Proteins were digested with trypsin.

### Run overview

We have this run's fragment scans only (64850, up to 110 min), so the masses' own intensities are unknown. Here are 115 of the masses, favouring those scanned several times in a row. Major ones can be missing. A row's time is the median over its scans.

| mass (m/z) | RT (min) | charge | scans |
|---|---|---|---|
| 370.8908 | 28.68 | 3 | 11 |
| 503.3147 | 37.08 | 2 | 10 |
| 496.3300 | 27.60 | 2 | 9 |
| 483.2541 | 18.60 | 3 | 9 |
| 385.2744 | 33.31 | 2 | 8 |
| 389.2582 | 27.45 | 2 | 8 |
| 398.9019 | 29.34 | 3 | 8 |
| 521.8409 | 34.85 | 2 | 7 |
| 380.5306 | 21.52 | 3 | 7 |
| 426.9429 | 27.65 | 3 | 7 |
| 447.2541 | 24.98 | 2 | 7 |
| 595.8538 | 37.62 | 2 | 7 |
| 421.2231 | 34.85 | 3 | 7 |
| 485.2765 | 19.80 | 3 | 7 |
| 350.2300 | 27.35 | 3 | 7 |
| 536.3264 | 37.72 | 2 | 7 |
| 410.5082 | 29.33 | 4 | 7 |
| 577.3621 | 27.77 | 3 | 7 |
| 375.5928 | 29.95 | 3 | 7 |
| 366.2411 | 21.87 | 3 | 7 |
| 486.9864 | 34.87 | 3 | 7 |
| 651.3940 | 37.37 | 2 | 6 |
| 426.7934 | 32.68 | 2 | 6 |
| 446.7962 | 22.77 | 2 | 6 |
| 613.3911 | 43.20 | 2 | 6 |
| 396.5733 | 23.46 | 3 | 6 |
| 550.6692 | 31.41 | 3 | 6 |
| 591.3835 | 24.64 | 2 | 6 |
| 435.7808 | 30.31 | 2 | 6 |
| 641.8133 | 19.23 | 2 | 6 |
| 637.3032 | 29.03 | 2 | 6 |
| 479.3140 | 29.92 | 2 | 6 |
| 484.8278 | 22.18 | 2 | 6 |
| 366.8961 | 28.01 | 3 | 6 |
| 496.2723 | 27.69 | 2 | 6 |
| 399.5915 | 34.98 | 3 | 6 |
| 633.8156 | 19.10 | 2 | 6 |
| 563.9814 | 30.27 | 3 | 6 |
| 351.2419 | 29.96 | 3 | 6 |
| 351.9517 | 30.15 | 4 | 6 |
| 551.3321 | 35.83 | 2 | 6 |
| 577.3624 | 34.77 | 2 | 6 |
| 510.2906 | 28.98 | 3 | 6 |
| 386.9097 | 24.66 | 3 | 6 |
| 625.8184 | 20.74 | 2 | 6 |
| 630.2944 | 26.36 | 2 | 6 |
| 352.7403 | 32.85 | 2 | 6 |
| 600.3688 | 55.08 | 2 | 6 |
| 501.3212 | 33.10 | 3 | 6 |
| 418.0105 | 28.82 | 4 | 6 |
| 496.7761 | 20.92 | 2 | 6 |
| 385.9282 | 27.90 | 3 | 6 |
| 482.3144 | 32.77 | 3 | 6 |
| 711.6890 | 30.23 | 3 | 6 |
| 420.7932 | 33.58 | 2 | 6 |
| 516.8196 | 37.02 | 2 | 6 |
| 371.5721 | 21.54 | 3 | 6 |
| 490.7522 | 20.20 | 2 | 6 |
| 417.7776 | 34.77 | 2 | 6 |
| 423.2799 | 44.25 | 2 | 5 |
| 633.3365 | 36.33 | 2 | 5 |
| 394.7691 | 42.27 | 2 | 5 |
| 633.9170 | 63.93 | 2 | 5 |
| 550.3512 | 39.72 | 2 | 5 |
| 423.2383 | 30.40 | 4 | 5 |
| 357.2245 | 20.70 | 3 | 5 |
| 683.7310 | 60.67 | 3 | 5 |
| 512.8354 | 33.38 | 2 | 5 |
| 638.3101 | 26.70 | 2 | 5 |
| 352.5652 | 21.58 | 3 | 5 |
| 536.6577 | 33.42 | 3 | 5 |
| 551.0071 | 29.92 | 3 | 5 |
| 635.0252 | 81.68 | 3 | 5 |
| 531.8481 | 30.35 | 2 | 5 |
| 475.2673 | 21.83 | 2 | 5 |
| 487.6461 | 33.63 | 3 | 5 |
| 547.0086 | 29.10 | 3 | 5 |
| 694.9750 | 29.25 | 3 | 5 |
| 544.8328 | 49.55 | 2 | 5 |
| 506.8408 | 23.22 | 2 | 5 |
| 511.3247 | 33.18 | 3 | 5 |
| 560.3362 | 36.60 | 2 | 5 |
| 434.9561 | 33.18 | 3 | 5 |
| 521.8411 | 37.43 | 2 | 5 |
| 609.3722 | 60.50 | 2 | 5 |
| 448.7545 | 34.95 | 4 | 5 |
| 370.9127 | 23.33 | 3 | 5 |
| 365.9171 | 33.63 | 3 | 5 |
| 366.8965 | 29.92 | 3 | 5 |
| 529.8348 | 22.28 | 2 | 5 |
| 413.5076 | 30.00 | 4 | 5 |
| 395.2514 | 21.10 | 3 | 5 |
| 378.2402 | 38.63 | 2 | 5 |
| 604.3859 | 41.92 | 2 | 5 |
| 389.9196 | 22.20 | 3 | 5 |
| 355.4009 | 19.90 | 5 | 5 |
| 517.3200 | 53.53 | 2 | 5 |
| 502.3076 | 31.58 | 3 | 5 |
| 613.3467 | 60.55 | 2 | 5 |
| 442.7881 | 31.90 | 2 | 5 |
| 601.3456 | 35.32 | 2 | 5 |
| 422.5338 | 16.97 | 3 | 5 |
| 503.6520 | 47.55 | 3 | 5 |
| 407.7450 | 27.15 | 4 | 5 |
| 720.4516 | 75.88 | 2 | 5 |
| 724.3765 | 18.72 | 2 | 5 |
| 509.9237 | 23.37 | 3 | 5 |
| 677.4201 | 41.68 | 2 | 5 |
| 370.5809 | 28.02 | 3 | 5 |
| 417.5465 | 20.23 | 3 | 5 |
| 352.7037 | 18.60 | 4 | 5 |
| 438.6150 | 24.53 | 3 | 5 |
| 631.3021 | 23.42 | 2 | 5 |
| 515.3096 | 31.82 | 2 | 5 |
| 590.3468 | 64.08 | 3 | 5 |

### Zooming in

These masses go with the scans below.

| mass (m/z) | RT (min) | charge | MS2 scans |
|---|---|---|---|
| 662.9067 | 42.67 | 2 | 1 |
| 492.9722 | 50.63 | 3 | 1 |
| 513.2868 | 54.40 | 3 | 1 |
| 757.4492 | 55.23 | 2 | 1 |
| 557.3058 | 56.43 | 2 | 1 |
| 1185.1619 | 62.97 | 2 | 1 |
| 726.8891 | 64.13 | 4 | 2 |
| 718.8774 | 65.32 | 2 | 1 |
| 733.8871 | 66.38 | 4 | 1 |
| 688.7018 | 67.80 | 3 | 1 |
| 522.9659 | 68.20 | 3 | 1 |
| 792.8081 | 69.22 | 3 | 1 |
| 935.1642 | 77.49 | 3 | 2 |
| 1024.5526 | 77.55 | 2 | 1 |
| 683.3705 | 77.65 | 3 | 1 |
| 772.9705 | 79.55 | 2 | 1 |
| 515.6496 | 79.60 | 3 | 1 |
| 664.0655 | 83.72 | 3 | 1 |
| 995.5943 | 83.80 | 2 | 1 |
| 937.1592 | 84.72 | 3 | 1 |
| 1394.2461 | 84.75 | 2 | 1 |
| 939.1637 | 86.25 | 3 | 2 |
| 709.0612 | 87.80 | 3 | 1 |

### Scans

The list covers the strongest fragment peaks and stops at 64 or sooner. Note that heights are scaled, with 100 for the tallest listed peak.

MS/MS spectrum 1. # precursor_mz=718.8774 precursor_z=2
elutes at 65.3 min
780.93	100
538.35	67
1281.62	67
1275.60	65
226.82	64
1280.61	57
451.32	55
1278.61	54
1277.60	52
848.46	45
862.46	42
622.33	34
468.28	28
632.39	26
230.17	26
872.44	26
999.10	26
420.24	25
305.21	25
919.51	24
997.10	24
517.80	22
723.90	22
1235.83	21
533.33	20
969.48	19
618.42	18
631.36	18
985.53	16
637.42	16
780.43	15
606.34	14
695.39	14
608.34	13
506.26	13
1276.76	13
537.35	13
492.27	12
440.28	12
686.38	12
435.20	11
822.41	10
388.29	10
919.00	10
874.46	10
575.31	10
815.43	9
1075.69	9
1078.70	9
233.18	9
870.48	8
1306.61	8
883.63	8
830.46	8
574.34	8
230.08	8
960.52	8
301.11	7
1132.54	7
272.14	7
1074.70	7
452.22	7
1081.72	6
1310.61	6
Top hit: [TMTpro]-YFAEGIYGGR
Probability: 90%
What each peak is: 272.14 (y3-NH3), 305.21 (intact tag), 435.20 (y4-NH3), 440.28 (a1), 452.22 (y4), 468.28 (b1), 622.33 (y6), 686.38 (b3), 815.43 (b4), 822.41 (y8), 872.44 (b5), 969.48 (y9), 985.53 (b6)

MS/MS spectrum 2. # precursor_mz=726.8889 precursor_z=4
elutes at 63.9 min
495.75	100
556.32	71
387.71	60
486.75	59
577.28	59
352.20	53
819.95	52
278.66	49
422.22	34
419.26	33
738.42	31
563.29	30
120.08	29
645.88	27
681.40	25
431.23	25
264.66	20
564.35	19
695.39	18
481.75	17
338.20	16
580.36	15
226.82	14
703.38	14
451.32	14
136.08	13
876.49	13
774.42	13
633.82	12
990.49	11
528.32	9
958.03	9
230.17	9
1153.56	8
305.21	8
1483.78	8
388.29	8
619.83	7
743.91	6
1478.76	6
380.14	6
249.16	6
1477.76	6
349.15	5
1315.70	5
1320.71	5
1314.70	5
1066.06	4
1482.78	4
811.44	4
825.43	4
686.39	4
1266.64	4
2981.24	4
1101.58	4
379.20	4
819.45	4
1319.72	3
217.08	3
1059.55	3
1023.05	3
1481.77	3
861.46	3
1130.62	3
Top hit: [TMTpro]-NHFASEYIYNAYK[TMTpro]DEK[TMTpro]
Probability: 99%
What each peak is: 120.08 (imm F), 136.08 (imm Y), 217.08 (int SE), 278.66 (b2 2+), 305.21 (intact tag), 349.15 (int YNA), 352.20 (b3 2+), 379.20 (b4-NH3 2+), 380.14 (int SEY), 387.71 (b4 2+), 419.26 (b1), 422.22 (b5-H2O 2+), 431.23 (b5 2+), 451.32 (y1), 486.75 (b6-H2O 2+), 495.75 (b6 2+), 528.32 (a2), 556.32 (b2), 564.35 (y4 2+), 577.28 (b7 2+), 580.36 (y2), 633.82 (b8 2+), 645.88 (y5 2+), 681.40 (y6 2+), 695.39 (y3), 703.38 (b3), 738.42 (y7 2+), 774.42 (b4), 811.44 (y8-NH3 2+), 819.95 (y8 2+), 861.46 (b5), 876.49 (y9 2+), 958.03 (y10 2+), 990.49 (b6), 1066.06 (y12 2+), 1101.58 (y13 2+), 1153.56 (b7), 1266.64 (b8)

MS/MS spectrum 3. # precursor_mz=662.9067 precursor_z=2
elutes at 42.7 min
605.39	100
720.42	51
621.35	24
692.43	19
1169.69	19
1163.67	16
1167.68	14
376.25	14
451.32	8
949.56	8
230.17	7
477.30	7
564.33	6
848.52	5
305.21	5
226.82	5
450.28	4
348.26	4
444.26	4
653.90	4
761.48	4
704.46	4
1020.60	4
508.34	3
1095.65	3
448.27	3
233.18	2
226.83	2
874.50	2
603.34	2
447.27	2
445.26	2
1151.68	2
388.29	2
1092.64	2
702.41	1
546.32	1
Top hit: [TMTpro]-ATSGVPGK[TMTpro]
Probability: 99%
What each peak is: 305.21 (intact tag), 348.26 (a1), 376.25 (b1), 451.32 (y1), 477.30 (b2), 508.34 (y2), 546.32 (b3-H2O), 564.33 (b3), 603.34 (b4-H2O), 605.39 (y3), 621.35 (b4), 653.90 (precursor-H2O 2+), 692.43 (a5), 702.41 (b5-H2O), 704.46 (y4), 720.42 (b5), 761.48 (y5), 848.52 (y6), 874.50 (b7), 949.56 (y7)

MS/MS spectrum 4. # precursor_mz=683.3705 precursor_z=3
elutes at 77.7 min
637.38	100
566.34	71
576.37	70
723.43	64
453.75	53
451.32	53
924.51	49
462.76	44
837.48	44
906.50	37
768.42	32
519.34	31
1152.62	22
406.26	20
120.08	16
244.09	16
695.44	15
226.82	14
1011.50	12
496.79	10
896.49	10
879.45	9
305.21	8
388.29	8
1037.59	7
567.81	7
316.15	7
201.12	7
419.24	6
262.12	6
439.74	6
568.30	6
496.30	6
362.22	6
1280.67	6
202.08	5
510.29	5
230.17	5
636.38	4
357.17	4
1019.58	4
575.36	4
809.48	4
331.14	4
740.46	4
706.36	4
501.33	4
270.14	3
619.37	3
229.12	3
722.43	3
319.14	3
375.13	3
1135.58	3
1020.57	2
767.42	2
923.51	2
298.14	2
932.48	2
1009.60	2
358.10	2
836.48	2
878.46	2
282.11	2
Top hit: [TMTpro]-TLGFNSLDQMADK[TMTpro]
Probability: 99%
What each peak is: 120.08 (imm F), 201.12 (int SL), 202.08 (int NS), 229.12 (int LD), 244.09 (int DQ), 262.12 (int FN), 298.14 (int SLD-H2O), 305.21 (intact tag), 316.15 (int SLD), 319.14 (int GFN), 331.14 (int QMA), 357.17 (int LDQ), 375.13 (int DQM), 406.26 (b1), 439.74 (y5-H2O 2+), 451.32 (y1), 501.33 (b2-H2O), 519.34 (b2), 566.34 (y2), 576.37 (b3), 619.37 (y3-H2O), 637.38 (y3), 695.44 (a4), 723.43 (b4), 768.42 (y4), 809.48 (a5), 837.48 (b5), 878.46 (y5-H2O), 879.45 (y5-NH3), 906.50 (b6-H2O), 924.51 (b6), 1009.60 (a7), 1011.50 (y6), 1019.58 (b7-H2O), 1020.57 (b7-NH3), 1037.59 (b7), 1135.58 (b8-NH3), 1152.62 (b8), 1280.67 (b9)

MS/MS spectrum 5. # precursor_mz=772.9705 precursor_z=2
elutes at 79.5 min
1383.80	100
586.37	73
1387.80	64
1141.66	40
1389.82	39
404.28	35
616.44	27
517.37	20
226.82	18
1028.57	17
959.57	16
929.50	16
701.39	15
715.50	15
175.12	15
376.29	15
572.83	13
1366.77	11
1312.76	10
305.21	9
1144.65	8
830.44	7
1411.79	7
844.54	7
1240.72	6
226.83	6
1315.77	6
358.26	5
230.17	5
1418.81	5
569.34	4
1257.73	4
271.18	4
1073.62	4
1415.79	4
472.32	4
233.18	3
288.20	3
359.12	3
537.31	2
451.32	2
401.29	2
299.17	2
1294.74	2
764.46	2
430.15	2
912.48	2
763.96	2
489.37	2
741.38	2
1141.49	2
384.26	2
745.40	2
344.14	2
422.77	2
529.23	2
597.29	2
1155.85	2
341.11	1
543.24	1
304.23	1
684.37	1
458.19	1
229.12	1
Top hit: [TMTpro]-VLVVEDNALLR
Probability: 99%
What each peak is: 175.12 (y1), 229.12 (int VE), 271.18 (y2-NH3), 288.20 (y2), 299.17 (int NAL), 305.21 (intact tag), 341.11 (int EDN-H2O), 344.14 (int VED), 359.12 (int EDN), 376.29 (a1), 384.26 (y3-NH3), 401.29 (y3), 404.28 (b1), 430.15 (int EDNA), 458.19 (int VEDN), 472.32 (y4), 489.37 (a2), 517.37 (b2), 569.34 (y5-NH3), 586.37 (y5), 616.44 (b3), 684.37 (y6-NH3), 701.39 (y6), 715.50 (b4), 763.96 (precursor-H2O 2+), 764.46 (precursor-NH3 2+), 830.44 (y7), 844.54 (b5), 912.48 (y8-NH3), 929.50 (y8), 959.57 (b6), 1028.57 (y9), 1073.62 (b7), 1141.66 (y10), 1144.65 (b8), 1257.73 (b9)

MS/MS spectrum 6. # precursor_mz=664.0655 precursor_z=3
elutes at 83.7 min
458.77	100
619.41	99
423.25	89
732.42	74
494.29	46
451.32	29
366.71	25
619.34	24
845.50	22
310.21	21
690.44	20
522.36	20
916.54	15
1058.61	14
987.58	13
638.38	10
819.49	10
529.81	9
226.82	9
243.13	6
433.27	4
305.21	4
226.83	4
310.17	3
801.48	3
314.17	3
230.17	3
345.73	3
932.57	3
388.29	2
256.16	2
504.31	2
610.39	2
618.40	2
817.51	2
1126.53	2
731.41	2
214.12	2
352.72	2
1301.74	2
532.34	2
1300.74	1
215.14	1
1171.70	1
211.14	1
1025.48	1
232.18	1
Top hit: [TMTpro]-QADLLAAALEAPAK[TMTpro]
Probability: 99%
What each peak is: 214.12 (int AAA), 215.14 (int LE-CO), 243.13 (int LE), 256.16 (int LAA), 305.21 (intact tag), 310.21 (y3 2+), 314.17 (int ALE), 345.73 (y4 2+), 433.27 (b1), 451.32 (y1), 504.31 (b2), 522.36 (y2), 619.34 (b3), 619.41 (y3), 690.44 (y4), 732.42 (b4), 801.48 (y5-H2O), 817.51 (a5), 819.49 (y5), 845.50 (b5), 916.54 (b6), 932.57 (y6), 987.58 (b7), 1058.61 (b8), 1171.70 (b9), 1300.74 (b10), 1301.74 (b10 M+1)

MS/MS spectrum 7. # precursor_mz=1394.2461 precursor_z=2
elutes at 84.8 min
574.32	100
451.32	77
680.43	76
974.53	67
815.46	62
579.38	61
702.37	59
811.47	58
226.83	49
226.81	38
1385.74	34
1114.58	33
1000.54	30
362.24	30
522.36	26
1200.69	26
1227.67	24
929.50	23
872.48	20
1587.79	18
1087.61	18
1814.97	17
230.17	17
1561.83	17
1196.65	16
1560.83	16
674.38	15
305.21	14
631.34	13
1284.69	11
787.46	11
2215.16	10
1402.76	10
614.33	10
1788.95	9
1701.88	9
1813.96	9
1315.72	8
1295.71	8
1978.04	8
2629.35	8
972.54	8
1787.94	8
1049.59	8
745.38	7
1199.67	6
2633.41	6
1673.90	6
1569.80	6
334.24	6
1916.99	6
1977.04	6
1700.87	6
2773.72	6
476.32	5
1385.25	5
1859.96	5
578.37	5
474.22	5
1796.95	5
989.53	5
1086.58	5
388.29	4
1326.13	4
Top hit: [TMTpro]-GPDGALGGANLGTSDLLYMTGAK[TMTpro]
Probability: 99%
What each peak is: 305.21 (intact tag), 334.24 (a1), 362.24 (b1), 451.32 (y1), 522.36 (y2), 574.32 (b3), 579.38 (y3), 631.34 (b4), 674.38 (a5), 680.43 (y4), 702.37 (b5), 787.46 (a6), 811.47 (y5), 815.46 (b6), 872.48 (b7), 929.50 (b8), 972.54 (a9), 974.53 (y6), 1000.54 (b9), 1086.58 (a10), 1087.61 (y7), 1114.58 (b10), 1199.67 (a11), 1200.69 (y8), 1227.67 (b11), 1284.69 (b12), 1315.72 (y9), 1385.25 (precursor-H2O 2+), 1385.74 (b13), 1402.76 (y10), 1560.83 (y12), 1561.83 (y12 M+1), 1587.79 (b15), 1673.90 (y13), 1700.87 (b16), 1701.88 (b16 M+1), 1787.94 (y14), 1788.95 (y14 M+1), 1813.96 (b17), 1814.97 (b17 M+1), 1977.04 (b18), 1978.04 (b18 M+1)

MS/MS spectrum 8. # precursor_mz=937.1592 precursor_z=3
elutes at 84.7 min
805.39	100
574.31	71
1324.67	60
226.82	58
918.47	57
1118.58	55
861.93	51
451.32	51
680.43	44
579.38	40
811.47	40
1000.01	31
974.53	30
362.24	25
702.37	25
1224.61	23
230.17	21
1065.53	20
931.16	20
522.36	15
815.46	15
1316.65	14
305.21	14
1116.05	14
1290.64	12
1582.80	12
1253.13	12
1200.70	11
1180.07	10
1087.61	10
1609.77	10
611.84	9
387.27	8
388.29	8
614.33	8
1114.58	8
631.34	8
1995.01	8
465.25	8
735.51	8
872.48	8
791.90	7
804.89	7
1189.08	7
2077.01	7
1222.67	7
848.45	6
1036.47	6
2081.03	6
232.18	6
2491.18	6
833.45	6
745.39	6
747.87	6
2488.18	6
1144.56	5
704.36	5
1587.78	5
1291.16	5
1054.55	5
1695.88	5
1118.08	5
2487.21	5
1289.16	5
Relative to scan 7, this peptide measures about 21.98 Da heavier. Recurring here: scan 7's y1, y2, y3, y4, y5, y6, y7 and y8. Shifted by that mass: scan 7's b15 to 1609.77, y12 to 1582.80, y13 to 1695.88.
Top hit: [TMTpro]-GPDGALGGANLGTSDLLYMTGAK[TMTpro] and a sodium ion in place of a proton (+21.982 Da), position not fixed by the fragments
Probability: 90%
What each peak is: 305.21 (intact tag), 362.24 (b1), 451.32 (y1), 522.36 (y2), 574.31 (b3), 579.38 (y3), 631.34 (b4), 680.43 (y4), 702.37 (b5), 704.36 (y10-NH3 2+), 791.90 (y12 2+), 811.47 (y5), 815.46 (b6), 848.45 (y13 2+), 872.48 (b7), 931.16 (precursor-H2O 3+), 974.53 (y6), 1054.55 (y18 2+), 1087.61 (y7), 1114.58 (b10), 1118.58 (y20 2+), 1200.70 (y8), 1224.61 (y22 2+), 1582.80 (y12), 1609.77 (b15), 1695.88 (y13), 1995.01 (y17)

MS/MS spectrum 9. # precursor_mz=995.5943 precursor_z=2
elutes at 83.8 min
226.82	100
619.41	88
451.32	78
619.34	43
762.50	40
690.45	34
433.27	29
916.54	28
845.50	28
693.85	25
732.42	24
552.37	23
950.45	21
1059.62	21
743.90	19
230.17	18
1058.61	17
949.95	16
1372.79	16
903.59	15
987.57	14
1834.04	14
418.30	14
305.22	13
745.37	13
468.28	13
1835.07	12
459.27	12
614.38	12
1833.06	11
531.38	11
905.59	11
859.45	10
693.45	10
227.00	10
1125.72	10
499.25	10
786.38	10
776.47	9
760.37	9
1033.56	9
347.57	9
Same neutral mass as scan 6, at another charge and at about the same time. Recurring here: that scan's b4, b5, b6, b7, b8, y1, y3 and y4.
Top hit: [TMTpro]-QADLLAAALEAPAK[TMTpro]
Probability: 99%
What each peak is: 433.27 (b1), 451.32 (y1), 619.34 (b3), 619.41 (y3), 690.45 (y4), 732.42 (b4), 845.50 (b5), 916.54 (b6), 987.57 (b7), 1058.61 (b8), 1059.62 (b8 M+1)

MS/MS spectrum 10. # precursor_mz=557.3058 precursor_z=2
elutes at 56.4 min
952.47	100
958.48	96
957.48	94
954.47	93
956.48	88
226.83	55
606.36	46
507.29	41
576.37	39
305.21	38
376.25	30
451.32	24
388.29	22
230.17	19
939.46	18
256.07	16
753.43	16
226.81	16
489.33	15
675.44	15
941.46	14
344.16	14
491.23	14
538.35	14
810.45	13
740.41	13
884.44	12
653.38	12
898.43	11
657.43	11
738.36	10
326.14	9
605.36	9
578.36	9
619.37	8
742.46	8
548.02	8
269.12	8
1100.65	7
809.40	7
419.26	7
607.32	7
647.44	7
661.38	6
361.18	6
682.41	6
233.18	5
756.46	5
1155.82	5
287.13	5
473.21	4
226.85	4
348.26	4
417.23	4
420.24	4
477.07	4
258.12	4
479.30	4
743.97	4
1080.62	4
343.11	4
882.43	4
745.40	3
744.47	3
Top hit: [TMTpro]-AMVFGER
Probability: 99%
What each peak is: 287.13 (y2-NH3), 305.21 (intact tag), 344.16 (y3-NH3), 348.26 (a1), 361.18 (y3), 376.25 (b1), 479.30 (a2), 491.23 (y4-NH3), 507.29 (b2), 578.36 (a3), 606.36 (b3), 607.32 (y5), 738.36 (y6), 753.43 (b4), 810.45 (b5)

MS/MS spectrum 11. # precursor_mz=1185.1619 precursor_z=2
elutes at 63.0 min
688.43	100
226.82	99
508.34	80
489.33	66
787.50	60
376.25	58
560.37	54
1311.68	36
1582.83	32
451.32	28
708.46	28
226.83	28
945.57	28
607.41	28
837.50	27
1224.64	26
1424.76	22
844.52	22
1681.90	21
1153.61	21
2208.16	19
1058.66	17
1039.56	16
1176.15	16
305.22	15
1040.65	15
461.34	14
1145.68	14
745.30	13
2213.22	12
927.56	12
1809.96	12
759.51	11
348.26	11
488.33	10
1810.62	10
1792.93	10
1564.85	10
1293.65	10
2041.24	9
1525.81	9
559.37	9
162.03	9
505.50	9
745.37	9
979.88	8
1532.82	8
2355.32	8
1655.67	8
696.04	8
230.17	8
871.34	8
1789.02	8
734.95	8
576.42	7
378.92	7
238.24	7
Top hit: [TMTpro]-AIAQVGTISANSDETVGK[TMTpro]
Probability: 99%
What each peak is: 305.22 (intact tag), 348.26 (a1), 376.25 (b1), 451.32 (y1), 461.34 (a2), 489.33 (b2), 508.34 (y2), 560.37 (b3), 607.41 (y3), 688.43 (b4), 708.46 (y4), 759.51 (a5), 787.50 (b5), 837.50 (y5), 844.52 (b6), 927.56 (b7-H2O), 945.57 (b7), 1039.56 (y7), 1040.65 (b8-H2O), 1058.66 (b8), 1145.68 (b9), 1153.61 (y8), 1176.15 (precursor-H2O 2+), 1224.64 (y9), 1293.65 (y10-H2O), 1311.68 (y10), 1424.76 (y11), 1525.81 (y12), 1532.82 (b13), 1582.83 (y13), 1681.90 (y14), 1792.93 (y15-NH3), 1809.96 (y15)

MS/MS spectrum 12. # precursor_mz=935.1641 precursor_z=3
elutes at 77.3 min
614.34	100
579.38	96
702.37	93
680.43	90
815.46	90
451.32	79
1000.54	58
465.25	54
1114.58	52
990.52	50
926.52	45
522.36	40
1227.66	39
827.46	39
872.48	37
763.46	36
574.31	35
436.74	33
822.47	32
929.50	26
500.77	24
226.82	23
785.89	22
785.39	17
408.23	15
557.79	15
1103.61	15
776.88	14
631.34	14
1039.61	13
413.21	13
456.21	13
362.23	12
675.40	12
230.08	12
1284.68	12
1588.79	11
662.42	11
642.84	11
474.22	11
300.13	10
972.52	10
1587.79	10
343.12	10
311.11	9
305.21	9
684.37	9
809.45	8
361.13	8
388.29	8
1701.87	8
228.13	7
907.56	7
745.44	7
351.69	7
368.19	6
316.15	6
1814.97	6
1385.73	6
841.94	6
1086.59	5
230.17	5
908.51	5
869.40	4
Relative to scan 7, the neutral mass is about 15.99 Da heavier. The peaks in common include that scan's b11, b12, b13, b15, y1, y2, y3 and y4. Moved by the same mass: scan 7's y5 to 827.46, y6 to 990.52, y7 to 1103.61.
Top hit: [TMTpro]-GPDGALGGANLGTSDLLYM[Oxidation]TGAK[TMTpro]
Probability: 99%
What each peak is: 228.13 (int NL), 300.13 (int GGAN), 305.21 (intact tag), 311.11 (int YM[Oxidation]), 316.15 (int SDL), 361.13 (int GTSD), 362.23 (b1), 451.32 (y1), 522.36 (y2), 574.31 (b3), 579.38 (y3), 631.34 (b4), 662.42 (y4-H2O), 680.43 (y4), 684.37 (b5-H2O), 702.37 (b5), 763.46 (y5-CH4SO), 809.45 (y5-H2O), 815.46 (b6), 827.46 (y5), 872.48 (b7), 926.52 (y6-CH4SO), 929.50 (b8), 990.52 (y6), 1000.54 (b9), 1039.61 (y7-CH4SO), 1086.59 (y7-NH3), 1103.61 (y7), 1114.58 (b10), 1227.66 (b11), 1284.68 (b12), 1385.73 (b13), 1587.79 (b15), 1588.79 (b15 M+1)

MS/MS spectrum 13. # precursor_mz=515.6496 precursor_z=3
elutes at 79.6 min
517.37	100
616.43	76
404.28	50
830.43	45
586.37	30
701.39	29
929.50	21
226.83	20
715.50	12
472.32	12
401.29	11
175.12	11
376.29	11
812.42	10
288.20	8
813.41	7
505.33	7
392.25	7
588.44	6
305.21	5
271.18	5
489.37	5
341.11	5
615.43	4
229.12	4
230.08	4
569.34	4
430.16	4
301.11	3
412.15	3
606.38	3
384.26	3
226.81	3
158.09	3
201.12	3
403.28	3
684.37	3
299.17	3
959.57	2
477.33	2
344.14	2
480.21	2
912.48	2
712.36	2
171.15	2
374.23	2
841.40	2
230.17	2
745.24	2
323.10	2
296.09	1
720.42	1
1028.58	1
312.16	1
The same neutral mass as scan 5, in a different charge state and at about the same time. Recurring here: that scan's y2, y3, y4, y5, y6, y7, y8 and y9.
Top hit: [TMTpro]-VLVVEDNALLR
Probability: 99%
What each peak is: 158.09 (y1-NH3), 175.12 (y1), 201.12 (int VE-CO), 229.12 (int VE), 230.08 (int DN), 271.18 (y2-NH3), 288.20 (y2), 299.17 (int NAL), 301.11 (int DNA), 305.21 (intact tag), 344.14 (int VED), 376.29 (a1), 384.26 (y3-NH3), 401.29 (y3), 404.28 (b1), 430.16 (int EDNA), 472.32 (y4), 489.37 (a2), 517.37 (b2), 569.34 (y5-NH3), 586.37 (y5), 588.44 (a3), 616.43 (b3), 684.37 (y6-NH3), 701.39 (y6), 715.50 (b4), 812.42 (y7-H2O), 813.41 (y7-NH3), 830.43 (y7), 912.48 (y8-NH3), 929.50 (y8), 959.57 (b6), 1028.58 (y9)

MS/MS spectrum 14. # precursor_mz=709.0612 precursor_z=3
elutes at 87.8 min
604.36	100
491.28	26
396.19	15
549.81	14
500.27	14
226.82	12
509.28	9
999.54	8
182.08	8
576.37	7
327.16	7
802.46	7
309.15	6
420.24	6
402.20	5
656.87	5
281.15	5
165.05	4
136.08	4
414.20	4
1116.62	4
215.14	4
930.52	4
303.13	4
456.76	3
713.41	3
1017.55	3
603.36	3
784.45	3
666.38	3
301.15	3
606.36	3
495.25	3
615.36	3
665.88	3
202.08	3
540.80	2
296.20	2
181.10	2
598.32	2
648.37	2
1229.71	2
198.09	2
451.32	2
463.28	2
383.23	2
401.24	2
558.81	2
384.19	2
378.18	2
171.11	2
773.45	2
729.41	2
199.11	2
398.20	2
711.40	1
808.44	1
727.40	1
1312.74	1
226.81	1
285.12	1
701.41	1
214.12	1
Top hit: [TMTpro]-DAIPTQSVLTITSNVVY
Probability: 99%
What each peak is: 136.08 (imm Y), 171.11 (int PT-CO), 181.10 (int PT-H2O), 182.08 (y1), 199.11 (int PT), 202.08 (int SN), 214.12 (int NV), 215.14 (int LT), 281.15 (y2), 285.12 (int TSN-H2O), 301.15 (int SNV), 303.13 (int TSN), 309.15 (int PTQ-H2O), 327.16 (int PTQ), 383.23 (int AIPT), 402.20 (int TSNV), 414.20 (int PTQS), 420.24 (b1), 463.28 (a2), 491.28 (b2), 576.37 (a3), 604.36 (b3), 701.41 (b4), 784.45 (b5-H2O), 802.46 (b5), 930.52 (b6), 999.54 (b7-H2O), 1017.55 (b7), 1116.62 (b8), 1229.71 (b9), 1312.74 (b10-H2O)

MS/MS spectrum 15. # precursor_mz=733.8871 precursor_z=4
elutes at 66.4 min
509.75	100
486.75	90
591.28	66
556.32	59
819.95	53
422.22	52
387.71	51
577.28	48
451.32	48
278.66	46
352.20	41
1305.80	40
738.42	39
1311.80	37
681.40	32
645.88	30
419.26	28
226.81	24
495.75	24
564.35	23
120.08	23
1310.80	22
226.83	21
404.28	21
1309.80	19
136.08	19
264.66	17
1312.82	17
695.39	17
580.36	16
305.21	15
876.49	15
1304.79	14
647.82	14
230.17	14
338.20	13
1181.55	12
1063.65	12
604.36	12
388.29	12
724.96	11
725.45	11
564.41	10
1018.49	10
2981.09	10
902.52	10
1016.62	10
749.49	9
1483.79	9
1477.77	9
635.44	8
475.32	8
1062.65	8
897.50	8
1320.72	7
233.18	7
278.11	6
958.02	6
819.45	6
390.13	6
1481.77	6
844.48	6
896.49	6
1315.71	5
Compared with scan 2, this peptide measures about 27.99 Da heavier. The peaks in common include that scan's y3, y4 2+, y5 2+, y6 2+, y7 2+, y8 2+, y9 2+ and y10 2+. Shifted by that mass, divided by the ion's charge: scan 2's b6 to 1018.49, b6 2+ to 509.75, b7 to 1181.55, b7 2+ to 591.28, b8 2+ to 647.82.
Top hit: [TMTpro]-NHFAS[Formyl]EYIYNAYK[TMTpro]DEK[TMTpro]
Probability: 90%
What each peak is: 120.08 (imm F), 136.08 (imm Y), 278.11 (int YN), 278.66 (b2 2+), 305.21 (intact tag), 352.20 (b3 2+), 387.71 (b4 2+), 419.26 (b1), 451.32 (y1), 509.75 (b6 2+), 556.32 (b2), 564.35 (y4 2+), 580.36 (y2), 591.28 (b7 2+), 645.88 (y5 2+), 647.82 (b8 2+), 681.40 (y6 2+), 695.39 (y3), 738.42 (y7 2+), 819.95 (y8 2+), 876.49 (y9 2+), 958.02 (y10 2+), 1018.49 (b6), 1181.55 (b7)

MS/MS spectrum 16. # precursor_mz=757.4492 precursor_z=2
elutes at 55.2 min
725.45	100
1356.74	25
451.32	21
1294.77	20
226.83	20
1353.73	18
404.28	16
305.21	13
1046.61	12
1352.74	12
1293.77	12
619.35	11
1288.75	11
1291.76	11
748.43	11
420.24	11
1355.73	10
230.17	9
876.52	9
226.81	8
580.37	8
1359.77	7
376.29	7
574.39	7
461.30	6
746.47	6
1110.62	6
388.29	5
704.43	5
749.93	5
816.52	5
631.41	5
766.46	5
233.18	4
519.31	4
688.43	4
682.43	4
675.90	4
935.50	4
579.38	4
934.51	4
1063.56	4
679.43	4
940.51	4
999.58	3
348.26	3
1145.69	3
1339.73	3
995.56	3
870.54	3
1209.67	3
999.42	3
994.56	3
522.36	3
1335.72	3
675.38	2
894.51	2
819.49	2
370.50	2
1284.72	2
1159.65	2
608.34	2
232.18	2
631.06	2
Top hit: [TMTpro]-VGLGGM[Oxidation]VEK[TMTpro]
Probability: 99%
What each peak is: 305.21 (intact tag), 376.29 (a1), 404.28 (b1), 451.32 (y1), 461.30 (b2), 574.39 (b3), 580.37 (y2), 631.41 (b4), 679.43 (y3), 688.43 (b5), 725.45 (precursor-CH4SO 2+), 819.49 (y5-CH4SO), 870.54 (b7-CH4SO), 876.52 (y6-CH4SO), 940.51 (y6), 999.58 (b8-CH4SO), 1046.61 (y8-CH4SO), 1063.56 (b8), 1110.62 (y8)

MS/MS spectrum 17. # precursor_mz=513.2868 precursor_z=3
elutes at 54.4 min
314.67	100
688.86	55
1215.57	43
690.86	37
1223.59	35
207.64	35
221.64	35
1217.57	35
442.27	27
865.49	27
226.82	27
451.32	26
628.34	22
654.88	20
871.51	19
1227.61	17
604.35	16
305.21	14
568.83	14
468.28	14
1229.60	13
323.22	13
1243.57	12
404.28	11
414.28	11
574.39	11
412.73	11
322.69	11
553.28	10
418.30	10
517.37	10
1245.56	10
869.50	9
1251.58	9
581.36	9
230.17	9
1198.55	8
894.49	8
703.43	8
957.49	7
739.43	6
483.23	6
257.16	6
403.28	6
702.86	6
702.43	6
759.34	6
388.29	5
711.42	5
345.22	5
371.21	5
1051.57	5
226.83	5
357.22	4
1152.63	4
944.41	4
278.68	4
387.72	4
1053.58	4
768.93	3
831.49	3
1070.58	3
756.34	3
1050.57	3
Top hit: [TMTpro]-HADLDTEK[TMTpro] with an M+1 precursor
Probability: 85%
What each peak is: 221.64 (b1 2+), 257.16 (b2 2+), 305.21 (intact tag), 314.67 (b3 2+), 371.21 (b4 2+), 414.28 (a1), 442.27 (b1), 451.32 (y1), 628.34 (b3), 768.93 (precursor 2+), 957.49 (b6)

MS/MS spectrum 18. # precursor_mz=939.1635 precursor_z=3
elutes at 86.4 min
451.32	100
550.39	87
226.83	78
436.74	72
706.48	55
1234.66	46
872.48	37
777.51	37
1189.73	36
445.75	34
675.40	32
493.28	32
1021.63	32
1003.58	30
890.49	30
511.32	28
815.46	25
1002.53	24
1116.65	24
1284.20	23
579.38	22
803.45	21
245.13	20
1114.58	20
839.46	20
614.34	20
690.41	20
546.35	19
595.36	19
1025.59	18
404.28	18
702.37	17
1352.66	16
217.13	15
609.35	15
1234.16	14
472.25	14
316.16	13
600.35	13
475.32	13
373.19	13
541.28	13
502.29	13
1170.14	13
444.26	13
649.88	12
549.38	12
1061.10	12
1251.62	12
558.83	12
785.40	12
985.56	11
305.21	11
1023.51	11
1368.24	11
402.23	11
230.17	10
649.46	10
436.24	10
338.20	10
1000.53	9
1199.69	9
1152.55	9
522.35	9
Top hit: [TMTpro]-GPDGALGGANLGTSDLLYMT[Formyl]GAK[TMTpro]
Probability: 40%
What each peak is: 305.21 (intact tag), 451.32 (y1), 522.35 (y2), 579.38 (y3), 690.41 (y4-H2O), 702.37 (b5), 815.46 (b6), 839.46 (y5), 872.48 (b7), 1000.53 (b9), 1002.53 (y6), 1114.58 (b10)

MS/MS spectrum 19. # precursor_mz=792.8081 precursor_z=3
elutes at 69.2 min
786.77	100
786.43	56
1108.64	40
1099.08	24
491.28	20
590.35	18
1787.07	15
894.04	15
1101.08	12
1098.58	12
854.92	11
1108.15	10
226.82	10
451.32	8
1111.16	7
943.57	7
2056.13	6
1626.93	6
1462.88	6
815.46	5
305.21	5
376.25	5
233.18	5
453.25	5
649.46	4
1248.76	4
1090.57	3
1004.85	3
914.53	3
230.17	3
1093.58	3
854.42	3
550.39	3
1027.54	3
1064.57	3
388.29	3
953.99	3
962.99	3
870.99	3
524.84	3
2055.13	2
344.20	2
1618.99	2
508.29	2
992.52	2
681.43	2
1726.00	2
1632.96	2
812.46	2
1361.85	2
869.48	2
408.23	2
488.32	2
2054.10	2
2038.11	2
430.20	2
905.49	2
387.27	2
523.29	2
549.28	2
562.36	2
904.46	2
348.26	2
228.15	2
Top hit: [TMTpro]-ADVPAGVTLAEK[TMTpro]QTLVR
Probability: 99%
What each peak is: 305.21 (intact tag), 348.26 (a1), 376.25 (b1), 387.27 (y3), 488.32 (y4), 491.28 (b2), 524.84 (y6 2+), 562.36 (a3), 590.35 (b3), 681.43 (y9 2+), 815.46 (b6), 894.04 (y14 2+), 914.53 (b7), 943.57 (y15 2+), 1248.76 (y8), 1361.85 (y9), 1618.99 (y12), 1787.07 (y14)

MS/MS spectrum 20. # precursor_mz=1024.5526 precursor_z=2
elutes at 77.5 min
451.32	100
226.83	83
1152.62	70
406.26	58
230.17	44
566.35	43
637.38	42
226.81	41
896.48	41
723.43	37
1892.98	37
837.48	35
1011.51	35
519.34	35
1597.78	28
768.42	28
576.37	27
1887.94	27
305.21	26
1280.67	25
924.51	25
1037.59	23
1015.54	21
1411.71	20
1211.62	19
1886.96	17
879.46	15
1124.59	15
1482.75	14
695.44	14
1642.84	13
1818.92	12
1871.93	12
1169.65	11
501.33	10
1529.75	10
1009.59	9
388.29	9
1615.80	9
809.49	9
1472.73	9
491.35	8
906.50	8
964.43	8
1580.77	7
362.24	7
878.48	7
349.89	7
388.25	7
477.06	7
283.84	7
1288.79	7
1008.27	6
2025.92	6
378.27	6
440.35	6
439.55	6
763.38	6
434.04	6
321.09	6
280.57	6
The same neutral mass as scan 4, at another charge and at about the same time. Recurring here: that scan's b7, b8, b9, y1, y2, y3, y4 and y6.
Top hit: [TMTpro]-TLGFNSLDQMADK[TMTpro]
Probability: 99%
What each peak is: 305.21 (intact tag), 378.27 (a1), 406.26 (b1), 451.32 (y1), 491.35 (a2), 501.33 (b2-H2O), 519.34 (b2), 566.35 (y2), 576.37 (b3), 637.38 (y3), 695.44 (a4), 723.43 (b4), 768.42 (y4), 809.49 (a5), 837.48 (b5), 878.48 (y5-H2O), 879.46 (y5-NH3), 896.48 (y5), 906.50 (b6-H2O), 924.51 (b6), 1009.59 (a7), 1011.51 (y6), 1015.54 (precursor-H2O 2+), 1037.59 (b7), 1124.59 (y7), 1152.62 (b8), 1211.62 (y8), 1280.67 (b9), 1411.71 (b10), 1472.73 (y10), 1482.75 (b11), 1529.75 (y11), 1597.78 (b12), 1642.84 (y12)

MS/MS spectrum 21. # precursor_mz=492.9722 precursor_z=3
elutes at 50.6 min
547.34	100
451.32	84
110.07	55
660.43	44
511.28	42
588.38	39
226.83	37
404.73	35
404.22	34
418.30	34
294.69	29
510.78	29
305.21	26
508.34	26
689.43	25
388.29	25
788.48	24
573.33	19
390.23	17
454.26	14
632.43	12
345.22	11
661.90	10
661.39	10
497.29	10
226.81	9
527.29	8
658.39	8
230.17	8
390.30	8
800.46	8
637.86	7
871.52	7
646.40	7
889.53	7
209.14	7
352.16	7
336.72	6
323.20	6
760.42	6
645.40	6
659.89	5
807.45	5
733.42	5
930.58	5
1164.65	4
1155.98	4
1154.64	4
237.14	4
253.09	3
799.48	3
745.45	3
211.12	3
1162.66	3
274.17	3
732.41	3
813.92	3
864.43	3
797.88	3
Top hit: [TMTpro]-IEIQTHK[TMTpro]
Probability: 99%
What each peak is: 110.07 (imm H), 294.69 (y2 2+), 305.21 (intact tag), 345.22 (y3 2+), 390.30 (a1), 418.30 (b1), 451.32 (y1), 547.34 (b2), 588.38 (y2), 632.43 (a3), 660.43 (b3), 689.43 (y3), 788.48 (b4), 799.48 (y4-H2O), 800.46 (y4-NH3), 871.52 (b5-H2O), 889.53 (b5), 930.58 (y5)

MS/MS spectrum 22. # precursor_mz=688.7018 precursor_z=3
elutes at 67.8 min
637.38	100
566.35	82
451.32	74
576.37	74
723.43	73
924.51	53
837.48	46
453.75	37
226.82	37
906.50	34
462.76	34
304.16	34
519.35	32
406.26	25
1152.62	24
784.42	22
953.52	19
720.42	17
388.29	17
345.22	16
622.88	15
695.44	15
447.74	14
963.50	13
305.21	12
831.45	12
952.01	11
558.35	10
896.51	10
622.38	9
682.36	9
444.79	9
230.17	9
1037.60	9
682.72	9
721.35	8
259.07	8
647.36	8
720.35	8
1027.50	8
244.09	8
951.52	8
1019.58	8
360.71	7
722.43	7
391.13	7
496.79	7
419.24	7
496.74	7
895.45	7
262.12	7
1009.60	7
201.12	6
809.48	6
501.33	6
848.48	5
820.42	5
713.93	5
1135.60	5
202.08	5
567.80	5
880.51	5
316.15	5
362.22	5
Relative to scan 20, the neutral mass is about 15.99 Da heavier. Shared peaks include scan 20's b4, b5, b6, b7, b8, y1, y2 and y3. Shifted by that mass: that scan's y4 to 784.42, y6 to 1027.50.
Top hit: [TMTpro]-TLGFNSLDQM[Oxidation]ADK[TMTpro]
Probability: 99%
What each peak is: 201.12 (int SL), 202.08 (int NS), 244.09 (int DQ), 262.12 (int FN), 305.21 (intact tag), 316.15 (int SLD), 391.13 (int DQM[Oxidation]), 406.26 (b1), 447.74 (y5-H2O 2+), 451.32 (y1), 501.33 (b2-H2O), 519.35 (b2), 566.35 (y2), 576.37 (b3), 637.38 (y3), 695.44 (a4), 720.42 (y4-CH4SO), 723.43 (b4), 784.42 (y4), 809.48 (a5), 837.48 (b5), 848.48 (y5-CH4SO), 895.45 (y5-NH3), 896.51 (a6), 906.50 (b6-H2O), 924.51 (b6), 963.50 (y6-CH4SO), 1009.60 (a7), 1019.58 (b7-H2O), 1027.50 (y6), 1037.60 (b7), 1135.60 (b8-NH3), 1152.62 (b8)

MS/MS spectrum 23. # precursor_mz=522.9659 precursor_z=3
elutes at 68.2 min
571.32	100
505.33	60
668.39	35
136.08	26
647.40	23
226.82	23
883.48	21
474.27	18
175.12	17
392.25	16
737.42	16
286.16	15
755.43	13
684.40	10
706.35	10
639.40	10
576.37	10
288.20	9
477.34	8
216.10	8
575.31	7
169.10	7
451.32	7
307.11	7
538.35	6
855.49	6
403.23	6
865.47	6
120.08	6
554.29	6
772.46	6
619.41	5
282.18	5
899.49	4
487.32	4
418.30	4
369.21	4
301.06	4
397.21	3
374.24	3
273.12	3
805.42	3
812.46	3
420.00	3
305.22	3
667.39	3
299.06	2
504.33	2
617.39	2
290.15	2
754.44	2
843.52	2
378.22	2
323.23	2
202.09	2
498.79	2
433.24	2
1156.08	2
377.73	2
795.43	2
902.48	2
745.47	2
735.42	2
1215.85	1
Top hit: [TMTpro]-SLYSQLPAIDR
Probability: 99%
What each peak is: 136.08 (imm Y), 169.10 (int PA), 175.12 (y1), 216.10 (int SQ), 273.12 (y2-NH3), 282.18 (int LPA), 286.16 (y5 2+), 290.15 (y2), 305.22 (intact tag), 392.25 (b1), 397.21 (int PAID), 403.23 (y3), 474.27 (y4), 477.34 (a2), 487.32 (b2-H2O), 505.33 (b2), 554.29 (y5-NH3), 571.32 (y5), 668.39 (b3), 684.40 (y6), 737.42 (b4-H2O), 755.43 (b4), 795.43 (y7-NH3), 812.46 (y7), 855.49 (a5), 865.47 (b5-H2O), 883.48 (b5), 899.49 (y8)

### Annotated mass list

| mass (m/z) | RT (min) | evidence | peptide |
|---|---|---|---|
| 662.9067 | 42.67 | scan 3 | [TMTpro]-ATSGVPGK[TMTpro] |
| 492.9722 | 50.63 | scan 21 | [TMTpro]-IEIQTHK[TMTpro] |
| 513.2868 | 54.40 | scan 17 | [TMTpro]-HADLDTEK[TMTpro] with an M+1 precursor |
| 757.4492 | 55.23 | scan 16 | [TMTpro]-VGLGGM[Oxidation]VEK[TMTpro] |
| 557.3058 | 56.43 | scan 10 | [TMTpro]-AMVFGER |
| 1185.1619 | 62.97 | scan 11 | [TMTpro]-AIAQVGTISANSDETVGK[TMTpro] |
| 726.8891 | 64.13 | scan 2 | [TMTpro]-NHFASEYIYNAYK[TMTpro]DEK[TMTpro] |
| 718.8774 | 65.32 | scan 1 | [TMTpro]-YFAEGIYGGR |
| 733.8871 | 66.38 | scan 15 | [TMTpro]-NHFAS[Formyl]EYIYNAYK[TMTpro]DEK[TMTpro] |
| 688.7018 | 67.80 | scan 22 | [TMTpro]-TLGFNSLDQM[Oxidation]ADK[TMTpro] |
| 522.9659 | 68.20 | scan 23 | [TMTpro]-SLYSQLPAIDR |
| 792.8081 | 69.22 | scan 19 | [TMTpro]-ADVPAGVTLAEK[TMTpro]QTLVR |
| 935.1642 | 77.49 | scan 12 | [TMTpro]-GPDGALGGANLGTSDLLYM[Oxidation]TGAK[TMTpro] |
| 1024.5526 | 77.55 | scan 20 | [TMTpro]-TLGFNSLDQMADK[TMTpro] |
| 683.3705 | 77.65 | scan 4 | [TMTpro]-TLGFNSLDQMADK[TMTpro] |
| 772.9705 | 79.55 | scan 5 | [TMTpro]-VLVVEDNALLR |
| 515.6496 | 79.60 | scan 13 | [TMTpro]-VLVVEDNALLR |
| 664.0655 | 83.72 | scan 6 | [TMTpro]-QADLLAAALEAPAK[TMTpro] |
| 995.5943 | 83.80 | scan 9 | [TMTpro]-QADLLAAALEAPAK[TMTpro] |
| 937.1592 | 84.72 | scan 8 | [TMTpro]-GPDGALGGANLGTSDLLYMTGAK[TMTpro] + a sodium ion in place of a proton (+21.982 Da) (site open) |
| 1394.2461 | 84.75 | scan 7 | [TMTpro]-GPDGALGGANLGTSDLLYMTGAK[TMTpro] |
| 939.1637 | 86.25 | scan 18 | [TMTpro]-GPDGALGGANLGTSDLLYMT[Formyl]GAK[TMTpro] (only a guess) |
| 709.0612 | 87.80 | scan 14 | [TMTpro]-DAIPTQSVLTITSNVVY |